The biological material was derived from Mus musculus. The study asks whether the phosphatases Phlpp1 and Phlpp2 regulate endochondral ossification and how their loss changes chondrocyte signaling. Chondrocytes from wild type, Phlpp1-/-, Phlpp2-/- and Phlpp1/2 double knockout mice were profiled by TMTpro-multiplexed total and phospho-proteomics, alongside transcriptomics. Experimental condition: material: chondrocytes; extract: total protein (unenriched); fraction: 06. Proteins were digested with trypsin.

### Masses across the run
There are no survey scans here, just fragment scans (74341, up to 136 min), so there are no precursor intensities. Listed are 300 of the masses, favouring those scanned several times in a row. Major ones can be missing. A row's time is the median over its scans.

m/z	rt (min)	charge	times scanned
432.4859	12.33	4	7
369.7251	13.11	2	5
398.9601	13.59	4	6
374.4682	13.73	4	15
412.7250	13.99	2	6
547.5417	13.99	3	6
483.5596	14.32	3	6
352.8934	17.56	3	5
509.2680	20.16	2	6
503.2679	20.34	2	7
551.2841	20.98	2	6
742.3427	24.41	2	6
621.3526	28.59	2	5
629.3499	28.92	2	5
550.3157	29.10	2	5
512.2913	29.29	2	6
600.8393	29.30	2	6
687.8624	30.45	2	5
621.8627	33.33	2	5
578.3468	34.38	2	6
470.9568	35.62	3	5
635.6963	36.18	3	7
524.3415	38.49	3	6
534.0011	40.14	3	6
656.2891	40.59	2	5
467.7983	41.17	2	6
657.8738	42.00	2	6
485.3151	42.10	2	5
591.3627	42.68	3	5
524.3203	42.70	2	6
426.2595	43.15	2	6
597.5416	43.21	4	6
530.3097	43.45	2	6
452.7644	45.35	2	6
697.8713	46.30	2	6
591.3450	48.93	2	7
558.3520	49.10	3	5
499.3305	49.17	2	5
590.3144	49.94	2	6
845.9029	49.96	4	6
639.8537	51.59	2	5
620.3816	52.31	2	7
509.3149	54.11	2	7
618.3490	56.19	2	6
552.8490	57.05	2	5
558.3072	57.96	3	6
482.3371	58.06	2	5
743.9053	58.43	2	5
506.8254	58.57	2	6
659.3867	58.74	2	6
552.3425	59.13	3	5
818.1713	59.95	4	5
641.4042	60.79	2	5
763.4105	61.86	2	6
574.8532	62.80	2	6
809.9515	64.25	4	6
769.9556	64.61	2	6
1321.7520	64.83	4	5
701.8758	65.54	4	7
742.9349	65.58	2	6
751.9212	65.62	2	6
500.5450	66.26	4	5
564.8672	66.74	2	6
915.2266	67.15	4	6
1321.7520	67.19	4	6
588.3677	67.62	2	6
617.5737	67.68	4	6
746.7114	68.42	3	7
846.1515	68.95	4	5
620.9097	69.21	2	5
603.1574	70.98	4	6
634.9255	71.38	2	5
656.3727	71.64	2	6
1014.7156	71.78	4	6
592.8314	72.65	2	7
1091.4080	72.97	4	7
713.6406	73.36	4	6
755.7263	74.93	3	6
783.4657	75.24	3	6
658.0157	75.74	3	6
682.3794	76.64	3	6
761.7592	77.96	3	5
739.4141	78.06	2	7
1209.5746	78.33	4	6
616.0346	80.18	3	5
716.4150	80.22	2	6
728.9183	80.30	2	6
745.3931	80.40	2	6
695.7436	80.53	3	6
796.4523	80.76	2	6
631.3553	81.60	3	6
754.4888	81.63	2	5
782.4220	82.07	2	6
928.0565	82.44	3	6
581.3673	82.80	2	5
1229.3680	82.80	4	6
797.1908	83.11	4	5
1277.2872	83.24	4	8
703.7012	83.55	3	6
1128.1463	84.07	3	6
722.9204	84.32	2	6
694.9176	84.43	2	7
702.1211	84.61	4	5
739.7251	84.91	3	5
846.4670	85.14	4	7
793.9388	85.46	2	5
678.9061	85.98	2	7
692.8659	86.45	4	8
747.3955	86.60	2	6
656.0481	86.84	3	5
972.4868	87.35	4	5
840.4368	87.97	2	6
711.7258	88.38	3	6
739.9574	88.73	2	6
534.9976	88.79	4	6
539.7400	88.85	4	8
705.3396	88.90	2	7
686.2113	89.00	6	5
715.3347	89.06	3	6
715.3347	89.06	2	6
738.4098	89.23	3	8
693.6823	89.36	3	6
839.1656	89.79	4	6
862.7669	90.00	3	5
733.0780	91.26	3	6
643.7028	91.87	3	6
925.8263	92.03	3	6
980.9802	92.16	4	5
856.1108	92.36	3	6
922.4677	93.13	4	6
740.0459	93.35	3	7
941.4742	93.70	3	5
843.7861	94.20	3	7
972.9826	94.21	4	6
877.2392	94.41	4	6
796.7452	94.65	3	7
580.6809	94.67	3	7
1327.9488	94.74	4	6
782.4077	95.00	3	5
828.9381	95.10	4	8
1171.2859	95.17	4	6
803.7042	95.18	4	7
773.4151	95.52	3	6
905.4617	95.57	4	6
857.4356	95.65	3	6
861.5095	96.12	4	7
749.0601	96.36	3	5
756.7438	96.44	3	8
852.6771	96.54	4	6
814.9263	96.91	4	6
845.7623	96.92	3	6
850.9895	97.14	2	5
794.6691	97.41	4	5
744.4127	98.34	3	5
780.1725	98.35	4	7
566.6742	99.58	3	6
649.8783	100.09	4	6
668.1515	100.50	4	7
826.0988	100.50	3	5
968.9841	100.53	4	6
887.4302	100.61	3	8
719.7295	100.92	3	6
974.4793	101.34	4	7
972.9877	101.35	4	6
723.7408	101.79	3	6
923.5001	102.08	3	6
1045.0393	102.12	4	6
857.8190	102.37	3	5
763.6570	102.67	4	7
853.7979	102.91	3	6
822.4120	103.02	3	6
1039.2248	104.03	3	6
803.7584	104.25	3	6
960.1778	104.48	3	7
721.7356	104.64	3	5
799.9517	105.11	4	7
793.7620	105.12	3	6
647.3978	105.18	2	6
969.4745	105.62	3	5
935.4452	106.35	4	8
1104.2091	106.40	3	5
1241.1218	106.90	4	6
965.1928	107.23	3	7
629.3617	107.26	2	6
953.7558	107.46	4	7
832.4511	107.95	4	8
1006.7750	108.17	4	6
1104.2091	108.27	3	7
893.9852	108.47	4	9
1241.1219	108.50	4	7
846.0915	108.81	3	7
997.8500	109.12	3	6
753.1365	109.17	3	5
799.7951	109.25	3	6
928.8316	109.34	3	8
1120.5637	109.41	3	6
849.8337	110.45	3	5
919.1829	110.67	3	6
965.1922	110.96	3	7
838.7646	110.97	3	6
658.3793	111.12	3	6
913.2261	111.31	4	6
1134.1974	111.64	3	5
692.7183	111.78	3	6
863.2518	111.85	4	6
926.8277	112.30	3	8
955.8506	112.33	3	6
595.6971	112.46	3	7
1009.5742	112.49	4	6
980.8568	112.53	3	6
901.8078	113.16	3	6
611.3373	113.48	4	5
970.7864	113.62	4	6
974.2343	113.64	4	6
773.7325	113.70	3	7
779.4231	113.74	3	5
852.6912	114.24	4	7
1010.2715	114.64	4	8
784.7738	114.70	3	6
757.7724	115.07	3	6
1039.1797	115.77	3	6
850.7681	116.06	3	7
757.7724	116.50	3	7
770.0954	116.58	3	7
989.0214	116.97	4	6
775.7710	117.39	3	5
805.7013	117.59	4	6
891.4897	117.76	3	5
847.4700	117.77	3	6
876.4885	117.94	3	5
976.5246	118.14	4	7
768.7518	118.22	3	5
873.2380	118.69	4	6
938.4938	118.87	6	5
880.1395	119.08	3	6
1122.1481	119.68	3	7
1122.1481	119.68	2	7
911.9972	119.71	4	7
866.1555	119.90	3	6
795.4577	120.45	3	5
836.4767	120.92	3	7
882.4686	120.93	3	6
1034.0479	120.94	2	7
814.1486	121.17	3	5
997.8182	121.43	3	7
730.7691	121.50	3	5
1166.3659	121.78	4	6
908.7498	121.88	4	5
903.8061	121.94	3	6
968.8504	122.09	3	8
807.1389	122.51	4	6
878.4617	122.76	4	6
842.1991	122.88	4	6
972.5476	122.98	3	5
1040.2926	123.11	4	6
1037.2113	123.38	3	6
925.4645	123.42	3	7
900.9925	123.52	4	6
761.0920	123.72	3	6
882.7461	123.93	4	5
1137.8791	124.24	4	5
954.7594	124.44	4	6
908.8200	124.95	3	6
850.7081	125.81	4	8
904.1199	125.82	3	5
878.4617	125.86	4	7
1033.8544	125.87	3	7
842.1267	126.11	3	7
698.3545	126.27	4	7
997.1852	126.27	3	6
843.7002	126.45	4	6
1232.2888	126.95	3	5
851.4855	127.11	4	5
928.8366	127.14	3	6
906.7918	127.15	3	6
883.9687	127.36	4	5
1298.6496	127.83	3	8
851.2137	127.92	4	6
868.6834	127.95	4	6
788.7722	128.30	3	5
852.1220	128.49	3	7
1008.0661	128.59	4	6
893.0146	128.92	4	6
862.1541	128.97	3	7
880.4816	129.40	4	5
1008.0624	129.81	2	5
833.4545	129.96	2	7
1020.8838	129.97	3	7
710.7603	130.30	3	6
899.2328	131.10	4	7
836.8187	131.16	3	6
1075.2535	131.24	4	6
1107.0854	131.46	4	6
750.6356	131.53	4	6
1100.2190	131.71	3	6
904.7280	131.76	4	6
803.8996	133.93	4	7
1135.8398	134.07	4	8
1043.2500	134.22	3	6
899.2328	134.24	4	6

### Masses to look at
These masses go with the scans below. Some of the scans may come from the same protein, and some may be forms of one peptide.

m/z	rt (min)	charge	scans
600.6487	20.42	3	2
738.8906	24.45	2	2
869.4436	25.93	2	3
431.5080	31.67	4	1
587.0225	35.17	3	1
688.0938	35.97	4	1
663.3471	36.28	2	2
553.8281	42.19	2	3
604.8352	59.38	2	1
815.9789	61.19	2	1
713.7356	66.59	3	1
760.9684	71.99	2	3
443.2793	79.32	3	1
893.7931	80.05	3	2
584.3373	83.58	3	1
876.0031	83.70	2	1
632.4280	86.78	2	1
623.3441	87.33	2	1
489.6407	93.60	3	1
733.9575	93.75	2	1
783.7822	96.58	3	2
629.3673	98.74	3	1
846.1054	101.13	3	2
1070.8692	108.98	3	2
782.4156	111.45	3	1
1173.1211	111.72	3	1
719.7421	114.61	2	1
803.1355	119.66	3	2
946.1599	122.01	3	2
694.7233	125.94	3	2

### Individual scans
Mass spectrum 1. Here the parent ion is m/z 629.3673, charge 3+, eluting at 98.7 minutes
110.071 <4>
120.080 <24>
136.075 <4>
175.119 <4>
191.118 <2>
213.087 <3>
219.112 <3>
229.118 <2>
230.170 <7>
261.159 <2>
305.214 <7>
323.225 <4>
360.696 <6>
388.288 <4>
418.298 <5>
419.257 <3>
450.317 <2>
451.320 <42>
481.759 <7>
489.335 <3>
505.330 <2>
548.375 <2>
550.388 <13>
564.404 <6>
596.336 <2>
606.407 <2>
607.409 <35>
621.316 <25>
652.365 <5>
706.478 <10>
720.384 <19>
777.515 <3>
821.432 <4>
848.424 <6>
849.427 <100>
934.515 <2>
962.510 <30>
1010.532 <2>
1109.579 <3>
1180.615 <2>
Peak assignments: y1 +K(tmtpro) at 451.320 | y2 +V at 550.388 | y3 +G at 607.409 | y4 +V at 706.478 | y5 +A at 777.515 | b1 +(tmtpro)-N at 419.257 | b3 +SD at 621.316 | b4 +V at 720.384 | b5 +E at 849.427 | b6 +I at 962.510 | b7 +F at 1109.579 | b8 +A at 1180.615 | a5 at 821.432 | a6 at 934.515 | internal FA-CO at 191.118 | internal FA at 219.112 | internal VE at 229.118 | internal IF at 261.159 | immonium F at 120.080 | intact tag at 305.214
Best candidate: (tmtpro)-NSDVEIFAVGVK(tmtpro), probability 0.99
Protein: Collagen alpha-1(XII) chain (Col12a1, Q60847)

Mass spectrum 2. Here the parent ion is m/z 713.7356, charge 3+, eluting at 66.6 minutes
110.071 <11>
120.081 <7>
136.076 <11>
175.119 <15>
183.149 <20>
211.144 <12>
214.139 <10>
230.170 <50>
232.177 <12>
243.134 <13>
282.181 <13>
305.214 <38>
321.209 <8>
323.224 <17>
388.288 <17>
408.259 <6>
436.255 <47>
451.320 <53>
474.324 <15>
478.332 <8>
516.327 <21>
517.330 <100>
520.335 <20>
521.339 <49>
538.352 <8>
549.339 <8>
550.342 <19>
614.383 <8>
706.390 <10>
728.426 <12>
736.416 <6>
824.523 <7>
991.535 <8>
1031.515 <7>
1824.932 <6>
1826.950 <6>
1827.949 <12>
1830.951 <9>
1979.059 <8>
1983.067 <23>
Peak assignments: y1 +K(tmtpro) at 451.320 | y2 +Y at 614.383 | y3 +N at 728.426 | y6 +GMD at 1031.515 | b7^2 at 706.390 | immonium Y at 136.076 | intact tag at 305.214
Best candidate: (tmtpro)-K(tmtpro)LEEGMDNYK(tmtpro), probability 0.90
Protein: Glutathione S-transferase omega-1 (Gsto1, O09131)

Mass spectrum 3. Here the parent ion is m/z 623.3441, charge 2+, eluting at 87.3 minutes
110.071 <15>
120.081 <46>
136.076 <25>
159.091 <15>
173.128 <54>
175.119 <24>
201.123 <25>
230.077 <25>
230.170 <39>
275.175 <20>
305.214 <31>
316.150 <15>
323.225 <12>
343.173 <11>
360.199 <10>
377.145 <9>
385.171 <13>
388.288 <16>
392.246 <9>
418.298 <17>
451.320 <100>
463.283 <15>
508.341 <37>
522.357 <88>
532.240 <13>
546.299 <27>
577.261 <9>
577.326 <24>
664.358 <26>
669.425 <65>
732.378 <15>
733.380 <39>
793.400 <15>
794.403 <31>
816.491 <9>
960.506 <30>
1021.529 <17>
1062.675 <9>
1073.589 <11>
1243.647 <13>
Peak assignments: y1 +K(tmtpro) at 451.320 | y2 +A at 522.357 | y3 +F at 669.425 | y4 +F at 816.491 | b2 +SL at 201.123 | b3 +D at 316.150 | b5 +NF at 577.261 | a2 at 173.128 | internal DN at 230.077 | internal DNF at 377.145 | immonium F at 120.081 | intact tag at 305.214
Best candidate: SLDNFFAK(tmtpro), probability 0.99
Protein: Protein CDV3 (Cdv3, Q4VAA2)

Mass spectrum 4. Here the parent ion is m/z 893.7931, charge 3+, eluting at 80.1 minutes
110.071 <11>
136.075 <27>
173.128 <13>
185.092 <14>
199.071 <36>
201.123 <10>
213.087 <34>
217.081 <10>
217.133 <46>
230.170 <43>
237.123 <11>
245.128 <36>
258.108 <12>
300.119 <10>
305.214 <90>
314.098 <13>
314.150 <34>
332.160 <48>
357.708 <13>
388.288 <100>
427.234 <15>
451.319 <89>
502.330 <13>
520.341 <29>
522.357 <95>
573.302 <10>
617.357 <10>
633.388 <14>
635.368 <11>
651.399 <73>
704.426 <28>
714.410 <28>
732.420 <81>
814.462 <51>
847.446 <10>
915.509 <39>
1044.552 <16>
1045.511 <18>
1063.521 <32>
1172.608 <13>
Peak assignments: y1 +K(tmtpro) at 451.319 | y2 +A at 522.357 | y3 +E at 651.399 | y4 +Y at 814.462 | y5 +T at 915.509 | y6 +E at 1044.552 | y7 +Q at 1172.608 | b2 +DT at 217.081 | b7 at 1063.521 | y3-H2O at 633.388 | b2-H2O at 199.071 | b3-H2O at 314.098 | b7-H2O at 1045.511 | internal SL-CO at 173.128 | internal DP-CO at 185.092 | internal SL at 201.123 | internal DP at 213.087 | internal PF-CO at 217.133 | internal PF at 245.128 | internal QE at 258.108 | internal PDS at 300.119 | internal PFS-H2O at 314.150 | internal PFS at 332.160 | internal SK(tmtpro)-H2O at 502.330 | internal SK(tmtpro) at 520.341 | internal PFSLQ at 573.302 | internal DSK(tmtpro)-H2O at 617.357 | internal DSK(tmtpro) at 635.368 | internal PDSK(tmtpro) at 732.420 | immonium Y at 136.075 | intact tag at 305.214
Best candidate: DTDPDSK(tmtpro)PFSLQETYEAK(tmtpro), probability 0.99
Protein: Septin-11 (Septin11, Q8C1B7) (or a close relative)

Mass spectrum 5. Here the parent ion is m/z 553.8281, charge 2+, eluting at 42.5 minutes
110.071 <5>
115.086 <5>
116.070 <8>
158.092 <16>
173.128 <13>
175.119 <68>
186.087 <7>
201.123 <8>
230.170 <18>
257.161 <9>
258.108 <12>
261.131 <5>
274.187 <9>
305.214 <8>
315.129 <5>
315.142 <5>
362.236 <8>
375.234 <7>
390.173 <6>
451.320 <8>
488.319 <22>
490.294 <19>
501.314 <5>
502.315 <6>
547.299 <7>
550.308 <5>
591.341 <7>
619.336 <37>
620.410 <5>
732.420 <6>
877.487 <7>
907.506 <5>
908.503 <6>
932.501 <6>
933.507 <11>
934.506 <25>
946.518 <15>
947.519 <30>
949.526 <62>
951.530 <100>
Peak assignments: y1 +R at 175.119 | y2 +V at 274.187 | y3 +T at 375.234 | y4 +I at 488.319 | b1 +(tmtpro)-G at 362.236 | b2 +Q at 490.294 | b3 +E at 619.336 | b4 +I at 732.420 | y1-NH3 at 158.092 | y2-NH3 at 257.161 | a3 at 591.341 | intact tag at 305.214
Best candidate: (tmtpro)-GQEITVR, probability 0.99
Protein: Collagen alpha-1(XII) chain (Col12a1, Q60847)

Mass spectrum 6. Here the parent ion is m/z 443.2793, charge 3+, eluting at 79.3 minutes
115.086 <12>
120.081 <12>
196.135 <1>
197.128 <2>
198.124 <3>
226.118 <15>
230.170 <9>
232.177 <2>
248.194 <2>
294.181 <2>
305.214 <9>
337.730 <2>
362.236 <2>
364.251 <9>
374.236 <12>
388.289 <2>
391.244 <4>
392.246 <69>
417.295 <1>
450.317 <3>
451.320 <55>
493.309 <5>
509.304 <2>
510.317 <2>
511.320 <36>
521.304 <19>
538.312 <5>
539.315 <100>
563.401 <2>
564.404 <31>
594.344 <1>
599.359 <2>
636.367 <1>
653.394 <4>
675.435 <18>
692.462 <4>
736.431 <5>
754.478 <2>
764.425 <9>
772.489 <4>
Peak assignments: nothing assigned
Best candidate: unidentified

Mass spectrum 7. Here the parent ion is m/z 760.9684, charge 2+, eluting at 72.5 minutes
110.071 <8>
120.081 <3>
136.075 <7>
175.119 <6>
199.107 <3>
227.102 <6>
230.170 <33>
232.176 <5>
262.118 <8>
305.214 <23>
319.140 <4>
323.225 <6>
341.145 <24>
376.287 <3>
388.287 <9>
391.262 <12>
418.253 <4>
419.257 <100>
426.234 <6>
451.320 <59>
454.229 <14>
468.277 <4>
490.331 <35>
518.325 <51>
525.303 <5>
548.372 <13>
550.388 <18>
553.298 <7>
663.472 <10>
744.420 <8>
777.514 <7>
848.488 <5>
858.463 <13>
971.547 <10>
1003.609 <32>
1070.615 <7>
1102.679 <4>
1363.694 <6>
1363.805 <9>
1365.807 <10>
Peak assignments: y1 +K(tmtpro) at 451.320 | y2 +V at 550.388 | y3 +L at 663.472 | y4 +N at 777.514 | y6 +PE at 1003.609 | y7 +V at 1102.679 | b1 +(tmtpro)-N at 419.257 | b2 +V at 518.325 | b4 +PE at 744.420 | b5 +N at 858.463 | b6 +L at 971.547 | b7 +V at 1070.615 | a1 at 391.262 | a2 at 490.331 | internal PE-CO at 199.107 | internal PE at 227.102 | internal PEN at 341.145 | internal PENL at 454.229 | internal PENLV at 553.298 | intact tag at 305.214
Best candidate: (tmtpro)-NVPENLVK(tmtpro), probability 0.99
Protein: Aminoacyl tRNA synthase complex-interacting multifunctional protein 2 (Aimp2, Q8R010)

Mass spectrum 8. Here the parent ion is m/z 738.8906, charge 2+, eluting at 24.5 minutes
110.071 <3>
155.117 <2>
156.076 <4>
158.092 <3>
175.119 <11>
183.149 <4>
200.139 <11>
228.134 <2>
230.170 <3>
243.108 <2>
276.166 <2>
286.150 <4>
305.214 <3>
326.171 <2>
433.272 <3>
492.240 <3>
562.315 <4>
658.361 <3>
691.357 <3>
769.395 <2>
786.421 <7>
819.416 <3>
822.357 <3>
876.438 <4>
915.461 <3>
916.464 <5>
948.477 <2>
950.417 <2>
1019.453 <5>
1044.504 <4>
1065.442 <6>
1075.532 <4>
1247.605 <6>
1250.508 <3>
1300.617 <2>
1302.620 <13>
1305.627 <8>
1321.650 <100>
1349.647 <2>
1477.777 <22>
Peak assignments: y1 +R at 175.119 | y6 at 658.361 | y7 +Q at 786.421 | y8 +E at 915.461 | y9 +E at 1044.504 | b1 +(tmtpro)-Q at 433.272 | b2 +E at 562.315 | b3 +E at 691.357 | b4 +Q at 819.416 | b5 +G at 876.438 | b7 +AQ at 1075.532 | y1-NH3 at 158.092 | y2-NH3 at 286.150 | y7-NH3 at 769.395 | intact tag at 305.214
Best candidate: (tmtpro)-QEEQGAQVQR, probability 0.99
Protein: Calcium-binding and coiled-coil domain-containing protein 1 (Calcoco1, Q8CGU1)

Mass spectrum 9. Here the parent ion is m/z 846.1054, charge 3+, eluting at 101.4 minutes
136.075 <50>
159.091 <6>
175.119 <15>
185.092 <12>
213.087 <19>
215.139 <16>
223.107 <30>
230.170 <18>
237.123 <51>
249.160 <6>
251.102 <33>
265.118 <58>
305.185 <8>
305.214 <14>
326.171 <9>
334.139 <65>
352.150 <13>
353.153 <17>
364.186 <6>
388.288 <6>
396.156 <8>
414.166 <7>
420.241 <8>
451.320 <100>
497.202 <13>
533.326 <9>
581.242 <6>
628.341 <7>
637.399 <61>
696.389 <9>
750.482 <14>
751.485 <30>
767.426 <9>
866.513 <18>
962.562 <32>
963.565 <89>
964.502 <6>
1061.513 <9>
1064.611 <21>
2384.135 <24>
Peak assignments: nothing assigned
Best candidate: none found

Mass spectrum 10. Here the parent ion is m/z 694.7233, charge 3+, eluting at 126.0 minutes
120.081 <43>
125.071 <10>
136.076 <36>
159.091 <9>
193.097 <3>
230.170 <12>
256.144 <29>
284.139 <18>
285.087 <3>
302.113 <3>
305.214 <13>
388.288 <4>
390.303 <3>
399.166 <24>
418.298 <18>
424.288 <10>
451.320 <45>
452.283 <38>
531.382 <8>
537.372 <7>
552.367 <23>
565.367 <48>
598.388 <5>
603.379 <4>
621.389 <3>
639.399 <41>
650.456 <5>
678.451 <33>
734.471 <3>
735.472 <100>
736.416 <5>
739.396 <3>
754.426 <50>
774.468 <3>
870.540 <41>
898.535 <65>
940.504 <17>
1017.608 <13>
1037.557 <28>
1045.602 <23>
Peak assignments: y1 +K(tmtpro) at 451.320 | y2 +T at 552.367 | y3 +S at 639.399 | y4 +D at 754.426 | y5 +W at 940.504 | y6 +P at 1037.557 | b1 +(tmtpro)-F at 452.283 | b2 +L at 565.367 | b3 +L at 678.451 | b4 +G at 735.472 | b5 +Y at 898.535 | b6 +F at 1045.602 | y3-H2O at 621.389 | y4-H2O at 736.416 | a1 at 424.288 | a2 at 537.372 | a3 at 650.456 | a5 at 870.540 | a6 at 1017.608 | internal PW-CO at 256.144 | internal PW at 284.139 | internal WD at 302.113 | internal PWD at 399.166 | immonium F at 120.081 | immonium Y at 136.076 | immonium W at 159.091 | intact tag at 305.214
Best candidate: (tmtpro)-FLLGYFPWDSTK(tmtpro), probability 0.99
Protein: TBC1 domain family member 15 (Tbc1d15, Q9CXF4)

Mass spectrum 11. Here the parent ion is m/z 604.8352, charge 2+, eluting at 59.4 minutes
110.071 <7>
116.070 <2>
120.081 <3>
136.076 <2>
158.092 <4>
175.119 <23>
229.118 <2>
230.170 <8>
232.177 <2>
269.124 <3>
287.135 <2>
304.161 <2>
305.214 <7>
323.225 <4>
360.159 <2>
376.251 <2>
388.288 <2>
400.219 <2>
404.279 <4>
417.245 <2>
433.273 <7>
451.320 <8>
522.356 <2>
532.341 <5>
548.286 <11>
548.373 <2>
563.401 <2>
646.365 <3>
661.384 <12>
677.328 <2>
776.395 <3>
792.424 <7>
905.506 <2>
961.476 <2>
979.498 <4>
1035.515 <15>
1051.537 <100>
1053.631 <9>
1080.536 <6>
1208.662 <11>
Peak assignments: y1 +R at 175.119 | y2 +E at 304.161 | y3 +L at 417.245 | y4 +M at 548.286 | y5 +E at 677.328 | y6 +V at 776.395 | b1 +(tmtpro)-Q at 433.273 | b2 +V at 532.341 | b3 +E at 661.384 | b4 +M at 792.424 | b5 +L at 905.506 | y1-NH3 at 158.092 | y2-NH3 at 287.135 | y3-NH3 at 400.219 | precursor at 1208.662 | internal VEM at 360.159 | intact tag at 305.214
Best candidate: (tmtpro)-QVEMLER, probability 0.99
Protein: IQ motif and SEC7 domain-containing protein 1 (Iqsec1, Q8R0S2)

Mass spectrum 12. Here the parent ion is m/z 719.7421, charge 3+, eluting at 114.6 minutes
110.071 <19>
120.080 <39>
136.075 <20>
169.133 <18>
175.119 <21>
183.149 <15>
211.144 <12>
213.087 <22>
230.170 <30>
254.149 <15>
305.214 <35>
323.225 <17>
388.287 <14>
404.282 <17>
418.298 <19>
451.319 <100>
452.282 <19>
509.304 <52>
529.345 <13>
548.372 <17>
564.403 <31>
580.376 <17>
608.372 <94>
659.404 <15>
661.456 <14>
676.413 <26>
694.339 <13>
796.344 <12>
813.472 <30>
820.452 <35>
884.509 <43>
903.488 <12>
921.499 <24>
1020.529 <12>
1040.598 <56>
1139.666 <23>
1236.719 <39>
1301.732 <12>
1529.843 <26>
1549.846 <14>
Peak assignments: y1 +R at 175.119 | y4 +LLQ at 529.345 | y5 +F at 676.413 | y6 +H at 813.472 | y7 +A at 884.509 | y9 +GV at 1040.598 | y10 +V at 1139.666 | y11 +P at 1236.719 | y14 +PDT at 1549.846 | b2 +(tmtpro)-GF at 509.304 | b3 +V at 608.372 | b5 +PD at 820.452 | b6 +T at 921.499 | b6-H2O at 903.488 | a3 at 580.376 | internal PD at 213.087 | internal PVG at 254.149 | immonium H at 110.071 | immonium F at 120.080 | intact tag at 305.214
Best candidate: (tmtpro)-GFVPDTPVGVAHFLLQR, probability 0.98
Protein: IQ motif and SEC7 domain-containing protein 1 (Iqsec1, Q8R0S2)

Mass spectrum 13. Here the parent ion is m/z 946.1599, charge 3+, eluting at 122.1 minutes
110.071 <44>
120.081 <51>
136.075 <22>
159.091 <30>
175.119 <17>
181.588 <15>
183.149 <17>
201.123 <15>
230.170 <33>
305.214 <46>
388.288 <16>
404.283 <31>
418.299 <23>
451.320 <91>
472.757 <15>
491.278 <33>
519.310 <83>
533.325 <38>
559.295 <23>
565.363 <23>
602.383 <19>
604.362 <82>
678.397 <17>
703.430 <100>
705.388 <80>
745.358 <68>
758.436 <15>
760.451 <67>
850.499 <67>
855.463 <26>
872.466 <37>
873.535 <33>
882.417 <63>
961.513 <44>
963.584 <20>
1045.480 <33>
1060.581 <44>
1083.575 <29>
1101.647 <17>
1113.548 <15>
Peak assignments: y1 +K(tmtpro) at 451.320 | y2 +N at 565.363 | y7 at 1113.548 | b2 +(tmtpro)-AD at 491.278 | b3 +I at 604.362 | b4 +V at 703.430 | b5 +F at 850.499 | b6 +L at 963.584 | immonium F at 120.081 | immonium W at 159.091 | intact tag at 305.214
Best candidate: (tmtpro)-ADIVFLTDASWSIGDDNFNK(tmtpro), probability 0.90
Protein: Collagen alpha-1(XII) chain (Col12a1, Q60847)

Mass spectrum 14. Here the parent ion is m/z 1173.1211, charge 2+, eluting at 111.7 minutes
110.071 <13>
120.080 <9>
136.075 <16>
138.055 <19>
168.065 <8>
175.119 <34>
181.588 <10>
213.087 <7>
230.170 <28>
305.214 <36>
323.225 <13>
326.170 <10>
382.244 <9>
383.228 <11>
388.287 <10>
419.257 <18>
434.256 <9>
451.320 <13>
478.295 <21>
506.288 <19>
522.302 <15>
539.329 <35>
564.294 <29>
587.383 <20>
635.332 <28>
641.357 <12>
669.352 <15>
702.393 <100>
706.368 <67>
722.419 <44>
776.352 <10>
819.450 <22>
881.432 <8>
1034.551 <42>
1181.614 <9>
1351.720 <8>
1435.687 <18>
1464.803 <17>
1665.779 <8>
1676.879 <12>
Peak assignments: y1 +R at 175.119 | y6 at 722.419 | y11 at 1181.614 | y13 +AV at 1351.720 | y14 +L at 1464.803 | y16 +PD at 1676.879 | b1 +(tmtpro)-N at 419.257 | b2 +S at 506.288 | b3 +Y at 669.352 | b5 +PD at 881.432 | a2 at 478.295 | a3 at 641.357 | internal PDL at 326.170 | immonium F at 120.080 | immonium Y at 136.075 | intact tag at 305.214
Best candidate: (tmtpro)-NSYPDLAVGSLSDSVTIFR, probability 0.90
Protein: Integrin alpha-6 (Itga6, Q61739)

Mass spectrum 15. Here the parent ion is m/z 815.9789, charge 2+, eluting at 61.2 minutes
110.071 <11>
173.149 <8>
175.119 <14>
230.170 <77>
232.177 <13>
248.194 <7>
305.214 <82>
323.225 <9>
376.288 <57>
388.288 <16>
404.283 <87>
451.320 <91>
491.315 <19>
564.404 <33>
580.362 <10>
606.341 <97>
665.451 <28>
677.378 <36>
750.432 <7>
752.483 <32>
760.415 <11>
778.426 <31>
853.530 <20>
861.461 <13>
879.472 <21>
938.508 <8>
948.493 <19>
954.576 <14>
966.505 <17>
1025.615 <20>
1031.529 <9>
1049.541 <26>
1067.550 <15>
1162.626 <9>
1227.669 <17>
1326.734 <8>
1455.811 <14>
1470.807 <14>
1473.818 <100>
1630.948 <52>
Peak assignments: y1 +K(tmtpro) at 451.320 | y2 +L at 564.404 | y3 +T at 665.451 | y4 +S at 752.483 | y5 +T at 853.530 | y6 +T at 954.576 | y7 +A at 1025.615 | y9 +SD at 1227.669 | b1 +(tmtpro)-V at 404.283 | b2 +S at 491.315 | b3 +D at 606.341 | b4 +A at 677.378 | b5 +T at 778.426 | b6 +T at 879.472 | b7 +S at 966.505 | b8 +T at 1067.550 | b5-H2O at 760.415 | b6-H2O at 861.461 | b7-H2O at 948.493 | b8-H2O at 1049.541 | b9-H2O at 1162.626 | a1 at 376.288 | a5 at 750.432 | a7 at 938.508 | precursor at 1630.948 | intact tag at 305.214
Best candidate: (tmtpro)-VSDATTSTLK(tmtpro), probability 0.99
Protein: Collagen alpha-1(XII) chain (Col12a1, Q60847)

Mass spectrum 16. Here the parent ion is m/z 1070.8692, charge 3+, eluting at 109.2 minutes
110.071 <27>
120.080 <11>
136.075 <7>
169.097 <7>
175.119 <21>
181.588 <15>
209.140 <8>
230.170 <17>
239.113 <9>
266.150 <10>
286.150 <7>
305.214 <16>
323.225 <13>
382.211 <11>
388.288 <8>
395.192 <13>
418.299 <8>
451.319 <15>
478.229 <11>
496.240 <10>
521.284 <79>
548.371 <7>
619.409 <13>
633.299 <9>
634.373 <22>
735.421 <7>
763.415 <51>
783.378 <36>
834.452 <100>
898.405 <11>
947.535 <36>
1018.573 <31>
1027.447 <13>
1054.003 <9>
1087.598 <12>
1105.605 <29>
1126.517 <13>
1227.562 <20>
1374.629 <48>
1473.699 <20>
Peak assignments: y1 +R at 175.119 | y6 at 783.378 | y7 +D at 898.405 | y8 +E at 1027.447 | y9 +V at 1126.517 | y10 +T at 1227.562 | y11 +F at 1374.629 | y12 +V at 1473.699 | b2 +(tmtpro)-SE at 521.284 | b3 +L at 634.373 | b4 +E at 763.415 | b5 +A at 834.452 | b6 +I at 947.535 | b7 +A at 1018.573 | b8 +S at 1105.605 | y2-NH3 at 286.150 | b8-H2O at 1087.598 | a4 at 735.421 | internal PA at 169.097 | internal TH at 239.113 | internal PPA at 266.150 | internal PPAE at 395.192 | internal PPAET at 496.240 | internal PPAETH at 633.299 | immonium H at 110.071 | immonium F at 120.080 | intact tag at 305.214
Best candidate: (tmtpro)-SELEAIASPPAETHVFTVEDFDAFQR, probability 0.99
Protein: Collagen alpha-1(XII) chain (Col12a1, Q60847)

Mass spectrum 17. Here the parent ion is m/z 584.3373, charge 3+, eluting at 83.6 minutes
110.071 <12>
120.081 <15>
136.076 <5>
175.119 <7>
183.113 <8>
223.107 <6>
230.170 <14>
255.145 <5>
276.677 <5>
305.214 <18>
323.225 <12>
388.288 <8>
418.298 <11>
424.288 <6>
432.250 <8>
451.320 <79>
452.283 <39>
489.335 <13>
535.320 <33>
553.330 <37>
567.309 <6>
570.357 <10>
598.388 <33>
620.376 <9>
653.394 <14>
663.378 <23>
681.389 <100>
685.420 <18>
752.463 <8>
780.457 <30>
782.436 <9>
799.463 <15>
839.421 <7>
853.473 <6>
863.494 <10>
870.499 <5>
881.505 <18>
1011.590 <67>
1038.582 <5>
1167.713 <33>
Peak assignments: y1 +K(tmtpro) at 451.320 | y2 +F at 598.388 | y3 +S at 685.420 | y4 +N at 799.463 | y5 +A at 870.499 | b1 +(tmtpro)-F at 452.283 | b2 +T at 553.330 | b3 +Q at 681.389 | b4 +V at 780.457 | b5 +T at 881.505 | y4-NH3 at 782.436 | y5-NH3 at 853.473 | b2-H2O at 535.320 | b3-H2O at 663.378 | b5-H2O at 863.494 | a1 at 424.288 | a3 at 653.394 | a4 at 752.463 | immonium F at 120.081 | intact tag at 305.214
Best candidate: (tmtpro)-FTQVTANSFK(tmtpro), probability 0.99
Protein: Collagen alpha-1(XII) chain (Col12a1, Q60847)

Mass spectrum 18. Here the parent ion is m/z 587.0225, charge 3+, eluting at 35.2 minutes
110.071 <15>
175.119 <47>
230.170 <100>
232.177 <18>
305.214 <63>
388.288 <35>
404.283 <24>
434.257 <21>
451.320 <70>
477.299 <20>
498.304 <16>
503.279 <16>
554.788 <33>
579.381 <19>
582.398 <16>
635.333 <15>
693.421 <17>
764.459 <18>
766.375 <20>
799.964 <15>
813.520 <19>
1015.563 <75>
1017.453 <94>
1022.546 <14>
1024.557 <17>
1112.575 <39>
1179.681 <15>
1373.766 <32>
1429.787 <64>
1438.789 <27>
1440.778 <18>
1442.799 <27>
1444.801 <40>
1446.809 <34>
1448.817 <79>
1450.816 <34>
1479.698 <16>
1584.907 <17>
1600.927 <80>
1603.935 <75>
Peak assignments: y1 +K(tmtpro) at 451.320 | y2 +Q at 579.381 | y3 +N at 693.421 | y4 +A at 764.459 | y6 +EE at 1022.546 | b3^2 +(tmtpro)-K(tmtpro)EE at 498.304 | intact tag at 305.214
Best candidate: (tmtpro)-K(tmtpro)EEANQK(tmtpro), probability 0.90
Protein: Putative ATP-dependent RNA helicase DHX57 (Dhx57, Q6P5D3)

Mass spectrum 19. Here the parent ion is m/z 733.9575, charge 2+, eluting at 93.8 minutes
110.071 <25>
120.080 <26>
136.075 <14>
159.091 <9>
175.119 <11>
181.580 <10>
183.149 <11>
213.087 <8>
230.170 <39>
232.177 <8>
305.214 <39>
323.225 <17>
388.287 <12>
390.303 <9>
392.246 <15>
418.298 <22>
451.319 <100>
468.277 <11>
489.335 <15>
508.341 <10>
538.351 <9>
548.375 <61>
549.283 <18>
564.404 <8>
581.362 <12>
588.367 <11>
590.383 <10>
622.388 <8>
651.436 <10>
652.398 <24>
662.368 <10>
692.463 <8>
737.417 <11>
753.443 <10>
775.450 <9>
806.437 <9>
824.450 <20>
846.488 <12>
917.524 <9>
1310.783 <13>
Peak assignments: y1 +K(tmtpro) at 451.319 | y4 +AAV at 692.463 | b2 +(tmtpro)-ED at 549.283 | b3 +L at 662.368 | b4 +L at 775.450 | b5 +A at 846.488 | b6 +A at 917.524 | intact tag at 305.214
Best candidate: (tmtpro)-EDLLAAVK(tmtpro), probability 0.98
Protein: Collagen alpha-1(XII) chain (Col12a1, Q60847)

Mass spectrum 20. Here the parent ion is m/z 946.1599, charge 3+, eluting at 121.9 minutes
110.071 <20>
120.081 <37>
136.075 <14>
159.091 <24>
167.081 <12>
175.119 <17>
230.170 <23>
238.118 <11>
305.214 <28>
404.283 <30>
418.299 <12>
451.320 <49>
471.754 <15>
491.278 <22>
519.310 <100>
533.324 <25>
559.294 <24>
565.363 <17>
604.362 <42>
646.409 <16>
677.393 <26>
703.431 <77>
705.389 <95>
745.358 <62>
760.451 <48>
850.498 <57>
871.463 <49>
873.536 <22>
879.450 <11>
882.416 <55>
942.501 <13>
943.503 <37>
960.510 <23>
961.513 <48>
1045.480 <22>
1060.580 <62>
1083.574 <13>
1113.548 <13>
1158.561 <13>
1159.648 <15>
The same precursor as scan 13 and at about the same time. Shared peaks include that scan's b2, b3, b4, b5, y1, y2 and y7.
Peak assignments: y1 +K(tmtpro) at 451.320 | y2 +N at 565.363 | y7 at 1113.548 | b2 +(tmtpro)-AD at 491.278 | b3 +I at 604.362 | b4 +V at 703.431 | b5 +F at 850.498 | immonium F at 120.081 | immonium W at 159.091 | intact tag at 305.214
Best candidate: (tmtpro)-ADIVFLTDASWSIGDDNFNK(tmtpro), probability 0.90
Protein: Collagen alpha-1(XII) chain (Col12a1, Q60847)

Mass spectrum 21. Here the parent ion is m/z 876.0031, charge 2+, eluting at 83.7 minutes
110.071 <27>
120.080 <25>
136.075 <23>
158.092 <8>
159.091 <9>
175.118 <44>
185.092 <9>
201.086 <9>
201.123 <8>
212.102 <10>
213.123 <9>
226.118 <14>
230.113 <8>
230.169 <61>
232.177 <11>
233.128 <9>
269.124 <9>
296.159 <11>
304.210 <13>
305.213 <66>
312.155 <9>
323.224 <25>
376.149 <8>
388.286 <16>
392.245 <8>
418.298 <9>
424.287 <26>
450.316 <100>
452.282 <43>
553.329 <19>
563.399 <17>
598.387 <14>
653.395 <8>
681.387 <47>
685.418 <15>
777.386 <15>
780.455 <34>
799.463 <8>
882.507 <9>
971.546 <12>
Same neutral mass as scan 17, in a different charge state and at about the same time. Shared peaks include that scan's b1, b2, b3, b4, y2, y3 and y4.
Peak assignments: y2 +FK(tmtpro) at 598.387 | y3 +S at 685.418 | y4 +N at 799.463 | y6 +TA at 971.546 | b1 +(tmtpro)-F at 452.282 | b2 +T at 553.329 | b3 +Q at 681.387 | b4 +V at 780.455 | a1 at 424.287 | a3 at 653.395 | immonium F at 120.080 | intact tag at 305.213
Best candidate: (tmtpro)-FTQVTANSFK(tmtpro), probability 0.99
Protein: Collagen alpha-1(XII) chain (Col12a1, Q60847)

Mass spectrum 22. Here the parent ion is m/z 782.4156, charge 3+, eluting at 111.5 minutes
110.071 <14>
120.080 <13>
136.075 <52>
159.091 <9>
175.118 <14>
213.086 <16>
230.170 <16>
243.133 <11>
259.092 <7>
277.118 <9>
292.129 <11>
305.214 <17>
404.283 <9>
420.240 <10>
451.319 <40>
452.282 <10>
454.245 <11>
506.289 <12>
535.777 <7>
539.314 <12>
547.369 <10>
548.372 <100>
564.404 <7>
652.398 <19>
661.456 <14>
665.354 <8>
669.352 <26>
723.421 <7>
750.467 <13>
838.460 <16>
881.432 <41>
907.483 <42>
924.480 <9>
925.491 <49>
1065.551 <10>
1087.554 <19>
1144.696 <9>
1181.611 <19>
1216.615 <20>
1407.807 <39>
Same neutral mass as scan 14, in a different charge state and at about the same time. Shared peaks include scan 14's b2, b3, b5, y1 and y11.
Peak assignments: y1 +R at 175.118 | y8 at 924.480 | y11 +GSL at 1181.611 | b2 +(tmtpro)-NS at 506.289 | b3 +Y at 669.352 | b5 +PD at 881.432 | b7 +LA at 1065.551 | immonium F at 120.080 | immonium Y at 136.075 | intact tag at 305.214
Best candidate: (tmtpro)-NSYPDLAVGSLSDSVTIFR, probability 0.90
Protein: Integrin alpha-6 (Itga6, Q61739)

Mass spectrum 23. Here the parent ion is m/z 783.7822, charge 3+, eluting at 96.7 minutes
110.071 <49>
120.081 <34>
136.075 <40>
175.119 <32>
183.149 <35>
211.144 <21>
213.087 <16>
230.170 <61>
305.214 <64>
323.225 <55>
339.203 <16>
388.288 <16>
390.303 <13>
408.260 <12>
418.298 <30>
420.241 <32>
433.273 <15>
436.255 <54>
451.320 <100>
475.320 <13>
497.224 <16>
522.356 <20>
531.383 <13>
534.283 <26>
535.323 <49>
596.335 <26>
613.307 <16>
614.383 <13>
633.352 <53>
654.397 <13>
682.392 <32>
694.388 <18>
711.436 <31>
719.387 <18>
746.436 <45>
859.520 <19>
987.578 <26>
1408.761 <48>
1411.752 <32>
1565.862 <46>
Peak assignments: y1 +K(tmtpro) at 451.320 | y2 +Y at 614.383 | y3 +P at 711.436 | b1 +(tmtpro)-N(deam) at 420.241 | b2 +N at 534.283 | b3 +V at 633.352 | b4 +I at 746.436 | b5 +L at 859.520 | b6 +Q at 987.578 | internal LQP at 339.203 | internal PLQP at 436.255 | immonium Y at 136.075 | intact tag at 305.214
Best candidate: (tmtpro)-N(deam)NVILQPLQPDTPYK(tmtpro), probability 0.95
Protein: Collagen alpha-1(XII) chain (Col12a1, Q60847)

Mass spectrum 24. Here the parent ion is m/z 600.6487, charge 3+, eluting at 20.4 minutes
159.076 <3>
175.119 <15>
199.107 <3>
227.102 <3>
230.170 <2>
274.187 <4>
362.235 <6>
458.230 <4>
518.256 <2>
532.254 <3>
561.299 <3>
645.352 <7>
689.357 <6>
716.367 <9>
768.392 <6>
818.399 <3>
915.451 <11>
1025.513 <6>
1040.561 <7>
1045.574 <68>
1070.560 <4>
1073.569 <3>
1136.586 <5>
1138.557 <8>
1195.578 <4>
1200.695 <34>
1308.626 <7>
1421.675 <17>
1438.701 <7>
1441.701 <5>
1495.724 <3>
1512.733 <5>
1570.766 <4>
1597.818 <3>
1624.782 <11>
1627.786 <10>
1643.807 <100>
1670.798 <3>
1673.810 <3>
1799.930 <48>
Peak assignments: y1 +R at 175.119 | y7 at 716.367 | y14 at 1438.701 | b1 +(tmtpro)-G at 362.235 | b4 +P(ox)P(ox)G at 645.352 | b13 at 1512.733 | y10-NH3 at 1025.513 | y11-NH3 at 1138.557 | y12-NH3 at 1195.578 | y13-NH3 at 1308.626 | y14-NH3 at 1421.675 | precursor at 1799.930
Best candidate: (tmtpro)-GP(ox)P(ox)GP(ox)P(ox)GRP(ox)GNSGIR, probability 0.40
Protein: Collagen alpha-1(XII) chain (Col12a1, Q60847), if the peptide is right

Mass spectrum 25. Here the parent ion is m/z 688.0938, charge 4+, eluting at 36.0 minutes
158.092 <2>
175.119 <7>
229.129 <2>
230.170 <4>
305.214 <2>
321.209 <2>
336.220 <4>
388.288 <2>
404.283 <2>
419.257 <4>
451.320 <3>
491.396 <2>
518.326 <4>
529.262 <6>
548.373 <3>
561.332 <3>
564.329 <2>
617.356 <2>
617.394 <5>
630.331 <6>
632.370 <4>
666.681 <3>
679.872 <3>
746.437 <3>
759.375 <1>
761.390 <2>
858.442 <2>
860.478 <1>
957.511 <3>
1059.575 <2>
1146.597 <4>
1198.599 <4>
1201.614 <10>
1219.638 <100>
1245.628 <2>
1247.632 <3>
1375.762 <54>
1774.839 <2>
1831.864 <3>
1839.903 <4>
Peak assignments: y1 +R at 175.119 | y9 at 761.390 | y21 at 1774.839 | y22 +G at 1831.864 | b3 +(tmtpro)-AAN at 561.332 | b4 +A at 632.370 | y1-NH3 at 158.092 | y2-NH3 at 229.129 | b9-H2O at 957.511 | intact tag at 305.214
Best candidate: (tmtpro)-AANAASGAGGSSAAAGSRPGDGGSLGSGAR, probability 0.60
Protein: Protein CDV3 (Cdv3, Q4VAA2), if the peptide is right

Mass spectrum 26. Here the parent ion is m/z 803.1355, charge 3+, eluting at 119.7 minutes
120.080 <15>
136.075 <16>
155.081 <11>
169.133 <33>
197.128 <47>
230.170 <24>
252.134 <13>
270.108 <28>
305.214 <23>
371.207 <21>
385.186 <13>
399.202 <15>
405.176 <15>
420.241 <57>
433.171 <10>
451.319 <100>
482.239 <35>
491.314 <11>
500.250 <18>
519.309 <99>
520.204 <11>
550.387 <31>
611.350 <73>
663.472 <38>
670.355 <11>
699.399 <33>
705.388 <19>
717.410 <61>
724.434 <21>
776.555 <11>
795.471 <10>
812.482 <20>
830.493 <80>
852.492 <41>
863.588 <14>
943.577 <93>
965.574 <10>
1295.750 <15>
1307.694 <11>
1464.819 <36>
Peak assignments: y1 +K(tmtpro) at 451.319 | y2 +C(cam) at 611.350 | y3 +I at 724.434 | y4 +A at 795.471 | y5 +G at 852.492 | y6 +I at 965.574 | y11 at 1464.819 | b1 +(tmtpro)-D at 420.241 | b2 +V at 519.309 | b4 +PT at 717.410 | b5 +I at 830.493 | b6 +L at 943.577 | b4-H2O at 699.399 | b5-H2O at 812.482 | a2 at 491.314 | internal PG at 155.081 | internal VP-CO at 169.133 | internal VP at 197.128 | internal PPG at 252.134 | internal PPGF at 399.202 | internal PPGFT at 500.250 | immonium F at 120.080 | intact tag at 305.214
Best candidate: (tmtpro)-DVPTILPPGFTIGAIC(cam)K(tmtpro), probability 0.99
Protein: Porphobilinogen deaminase (Hmbs, P22907)

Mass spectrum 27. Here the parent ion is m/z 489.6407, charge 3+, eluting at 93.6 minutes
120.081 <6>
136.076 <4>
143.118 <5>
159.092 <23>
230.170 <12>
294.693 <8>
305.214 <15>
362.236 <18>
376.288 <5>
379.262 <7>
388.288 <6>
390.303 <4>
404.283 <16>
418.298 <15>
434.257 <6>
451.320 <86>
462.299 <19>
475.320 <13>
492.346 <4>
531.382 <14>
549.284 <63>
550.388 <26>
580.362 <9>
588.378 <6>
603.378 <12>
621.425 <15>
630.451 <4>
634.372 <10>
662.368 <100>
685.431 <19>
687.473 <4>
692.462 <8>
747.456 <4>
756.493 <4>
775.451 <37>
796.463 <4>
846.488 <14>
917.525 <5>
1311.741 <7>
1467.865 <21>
Same neutral mass as scan 19, at another charge and at about the same time. The peaks in common include scan 19's b2, b3, b4, b5, b6, y1 and y4.
Peak assignments: y1 +K(tmtpro) at 451.320 | y2 +V at 550.388 | y3 +A at 621.425 | y4 +A at 692.462 | b1 +(tmtpro)-E at 434.257 | b2 +D at 549.284 | b3 +L at 662.368 | b4 +L at 775.451 | b5 +A at 846.488 | b6 +A at 917.525 | a3 at 634.372 | a4 at 747.456 | intact tag at 305.214
Best candidate: (tmtpro)-EDLLAAVK(tmtpro), probability 0.99
Protein: Collagen alpha-1(XII) chain (Col12a1, Q60847)

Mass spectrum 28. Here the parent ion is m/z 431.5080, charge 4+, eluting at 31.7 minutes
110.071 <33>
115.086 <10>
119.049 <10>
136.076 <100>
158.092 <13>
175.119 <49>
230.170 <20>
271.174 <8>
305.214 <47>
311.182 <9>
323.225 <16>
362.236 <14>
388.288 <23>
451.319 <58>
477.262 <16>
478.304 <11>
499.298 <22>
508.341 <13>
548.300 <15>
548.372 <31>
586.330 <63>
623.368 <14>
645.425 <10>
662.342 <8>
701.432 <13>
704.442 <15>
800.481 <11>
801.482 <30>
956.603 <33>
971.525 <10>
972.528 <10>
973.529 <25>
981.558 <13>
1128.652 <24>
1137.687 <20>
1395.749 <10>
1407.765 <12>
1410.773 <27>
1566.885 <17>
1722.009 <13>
Peak assignments: y1 +R at 175.119 | y4 +PNL at 499.298 | y5 +S at 586.330 | b4 at 1137.687 | y1-NH3 at 158.092 | y2-NH3 at 271.174 | intact tag at 305.214
Best candidate: (tmtpro)-RK(tmtpro)EDSPNLR, probability 0.90
Protein: Glutathione S-transferase omega-1 (Gsto1, O09131)

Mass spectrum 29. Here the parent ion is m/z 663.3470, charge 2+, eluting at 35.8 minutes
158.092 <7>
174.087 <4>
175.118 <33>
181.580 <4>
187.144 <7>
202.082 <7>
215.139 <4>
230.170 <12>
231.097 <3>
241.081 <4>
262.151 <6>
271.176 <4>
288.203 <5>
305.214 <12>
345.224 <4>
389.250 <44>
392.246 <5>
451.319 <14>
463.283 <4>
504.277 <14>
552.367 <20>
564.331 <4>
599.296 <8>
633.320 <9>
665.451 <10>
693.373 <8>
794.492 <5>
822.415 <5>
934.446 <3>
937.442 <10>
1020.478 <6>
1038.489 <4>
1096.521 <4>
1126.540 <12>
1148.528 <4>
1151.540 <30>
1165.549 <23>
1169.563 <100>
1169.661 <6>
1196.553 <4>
Peak assignments: y1 +R at 175.118 | y2 +I at 288.203 | y3 +T at 389.250 | y4 +D at 504.277 | y5 +E at 633.320 | y8 +ATE at 934.446 | b1 +(tmtpro)-S at 392.246 | b2 +A at 463.283 | b3 +T at 564.331 | b4 +E at 693.373 | b5 +E at 822.415 | b6 +D at 937.442 | b7 +T at 1038.489 | y1-NH3 at 158.092 | y2-NH3 at 271.176 | b7-H2O at 1020.478 | intact tag at 305.214
Best candidate: (tmtpro)-SATEEDTIR, probability 0.99
Protein: LYR motif-containing protein 2 (Lyrm2, Q8R033)

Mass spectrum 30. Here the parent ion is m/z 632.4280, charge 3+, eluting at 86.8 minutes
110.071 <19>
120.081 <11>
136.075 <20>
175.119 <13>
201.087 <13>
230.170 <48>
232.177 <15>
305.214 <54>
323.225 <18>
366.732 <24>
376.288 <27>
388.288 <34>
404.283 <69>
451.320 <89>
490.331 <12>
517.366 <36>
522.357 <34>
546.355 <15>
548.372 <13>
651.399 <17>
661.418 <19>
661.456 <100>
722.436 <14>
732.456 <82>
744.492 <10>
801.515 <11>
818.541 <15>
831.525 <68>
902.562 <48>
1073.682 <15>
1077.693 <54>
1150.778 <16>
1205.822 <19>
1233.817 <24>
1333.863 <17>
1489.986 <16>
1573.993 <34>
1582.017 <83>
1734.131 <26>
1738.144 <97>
Peak assignments: y1 +K(tmtpro) at 451.320 | y3 +PL at 661.456 | y5 +GK(tmtpro) at 1150.778 | b1 +(tmtpro)-V at 404.283 | b2 +I at 517.366 | b4 +NL at 744.492 | b5 +G at 801.515 | b6 +K(tmtpro) at 1233.817 | a1 at 376.288 | a6 at 1205.822 | intact tag at 305.214
Best candidate: (tmtpro)-VINLGK(tmtpro)PLK(tmtpro) as its M+1 isotope, probability 0.99
Protein: Integrin alpha-6 (Itga6, Q61739)

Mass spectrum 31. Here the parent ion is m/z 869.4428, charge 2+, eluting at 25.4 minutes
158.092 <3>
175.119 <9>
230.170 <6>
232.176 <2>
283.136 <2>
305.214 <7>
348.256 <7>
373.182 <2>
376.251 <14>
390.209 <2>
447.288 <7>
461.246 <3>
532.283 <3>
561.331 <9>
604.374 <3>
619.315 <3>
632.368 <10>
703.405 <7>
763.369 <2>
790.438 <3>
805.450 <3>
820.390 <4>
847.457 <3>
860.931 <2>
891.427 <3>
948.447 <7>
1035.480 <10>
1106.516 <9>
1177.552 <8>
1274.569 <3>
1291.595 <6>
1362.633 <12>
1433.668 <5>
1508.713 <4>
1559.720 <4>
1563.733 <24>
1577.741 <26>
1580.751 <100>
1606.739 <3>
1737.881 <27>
Peak assignments: y1 +R at 175.119 | y4 +AGS at 390.209 | y5 +A at 461.246 | y6 +A at 532.283 | y7 +S at 619.315 | y9 +GS at 763.369 | y10 +G at 820.390 | y11 +A at 891.427 | y12 +G at 948.447 | y13 +S at 1035.480 | y14 +A at 1106.516 | y15 +A at 1177.552 | y16 +N at 1291.595 | y17 +A at 1362.633 | b1 +(tmtpro)-A at 376.251 | b2 +A at 447.288 | b3 +N at 561.331 | b4 +A at 632.368 | b5 +A at 703.405 | b6 +S at 790.438 | b7 +G at 847.457 | y1-NH3 at 158.092 | y4-NH3 at 373.182 | y16-NH3 at 1274.569 | a1 at 348.256 | a4 at 604.374 | precursor-NH3^2 at 860.931 | precursor at 1737.881 | intact tag at 305.214
Best candidate: (tmtpro)-AANAASGAGGSSAAAGSR, probability 0.99
Protein: Protein CDV3 (Cdv3, Q4VAA2)

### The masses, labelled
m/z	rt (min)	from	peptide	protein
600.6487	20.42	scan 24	(tmtpro)-GP(ox)P(ox)GP(ox)P(ox)GRP(ox)GNSGIR (only a guess)	Col12a1, if the peptide is right
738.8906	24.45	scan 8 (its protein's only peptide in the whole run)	(tmtpro)-QEEQGAQVQR	Calcoco1 (rests on one peptide)
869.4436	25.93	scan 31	(tmtpro)-AANAASGAGGSSAAAGSR	Cdv3
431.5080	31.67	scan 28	(tmtpro)-RK(tmtpro)EDSPNLR	Gsto1
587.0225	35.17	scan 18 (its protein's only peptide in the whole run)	(tmtpro)-K(tmtpro)EEANQK(tmtpro)	Dhx57 (rests on one peptide)
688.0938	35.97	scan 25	(tmtpro)-AANAASGAGGSSAAAGSRPGDGGSLGSGAR (uncertain)	Cdv3, if the peptide is right
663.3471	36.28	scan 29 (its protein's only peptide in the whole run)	(tmtpro)-SATEEDTIR	Lyrm2 (rests on one peptide)
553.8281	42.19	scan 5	(tmtpro)-GQEITVR	Col12a1
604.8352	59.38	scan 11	(tmtpro)-QVEMLER	Iqsec1
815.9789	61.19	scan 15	(tmtpro)-VSDATTSTLK(tmtpro)	Col12a1
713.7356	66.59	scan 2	(tmtpro)-K(tmtpro)LEEGMDNYK(tmtpro)	Gsto1
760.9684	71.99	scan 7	(tmtpro)-NVPENLVK(tmtpro)	Aimp2
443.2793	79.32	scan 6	unknown	-
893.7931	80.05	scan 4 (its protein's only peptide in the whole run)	DTDPDSK(tmtpro)PFSLQETYEAK(tmtpro)	Septin11 (or a close relative) (rests on one peptide)
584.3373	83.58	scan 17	(tmtpro)-FTQVTANSFK(tmtpro)	Col12a1
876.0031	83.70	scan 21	(tmtpro)-FTQVTANSFK(tmtpro)	Col12a1
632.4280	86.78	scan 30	(tmtpro)-VINLGK(tmtpro)PLK(tmtpro) as its M+1 isotope	Itga6
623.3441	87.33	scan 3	SLDNFFAK(tmtpro)	Cdv3
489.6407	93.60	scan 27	(tmtpro)-EDLLAAVK(tmtpro)	Col12a1
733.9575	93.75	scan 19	(tmtpro)-EDLLAAVK(tmtpro)	Col12a1
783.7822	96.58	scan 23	(tmtpro)-N(deam)NVILQPLQPDTPYK(tmtpro)	Col12a1
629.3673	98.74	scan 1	(tmtpro)-NSDVEIFAVGVK(tmtpro)	Col12a1
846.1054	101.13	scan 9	unknown	-
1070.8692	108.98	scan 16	(tmtpro)-SELEAIASPPAETHVFTVEDFDAFQR	Col12a1
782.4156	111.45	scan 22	(tmtpro)-NSYPDLAVGSLSDSVTIFR	Itga6
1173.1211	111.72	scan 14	(tmtpro)-NSYPDLAVGSLSDSVTIFR	Itga6
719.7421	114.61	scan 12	(tmtpro)-GFVPDTPVGVAHFLLQR	Iqsec1
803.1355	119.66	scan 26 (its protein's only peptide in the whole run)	(tmtpro)-DVPTILPPGFTIGAIC(cam)K(tmtpro)	Hmbs (rests on one peptide)
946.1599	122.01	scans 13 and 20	(tmtpro)-ADIVFLTDASWSIGDDNFNK(tmtpro)	Col12a1
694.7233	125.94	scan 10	(tmtpro)-FLLGYFPWDSTK(tmtpro)	Tbc1d15

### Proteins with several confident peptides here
- Scans 1, 5, 13, 15, 16, 17, 19, 20, 21, 23 and 27: 8 peptides of Collagen alpha-1(XII) chain (Col12a1, Q60847). These scans cover residues 201-208, 566-577, 582-607, 640-649, 822-831, 2080-2094, 2247-2253 and 2324-2343 of its 3120 residues. Scan 24 may belong here too.
- Scans 2 and 28: 2 peptides of Glutathione S-transferase omega-1 (Gsto1, O09131). These scans cover residues 135-143 and 152-161 of its 240 residues.
- Scans 3 and 31: 2 peptides of Protein CDV3 (Cdv3, Q4VAA2). These scans cover residues 8-15 and 28-45 of its 281 residues. Scan 25 may belong here too.
- Scans 11 and 12: 2 peptides of IQ motif and SEC7 domain-containing protein 1 (Iqsec1, Q8R0S2). These scans cover residues 119-125 and 548-564 of its 961 residues.
- Scans 14, 22 and 30: 2 peptides of Integrin alpha-6 (Itga6, Q61739). These scans cover residues 445-463 and 836-844 of its 1091 residues.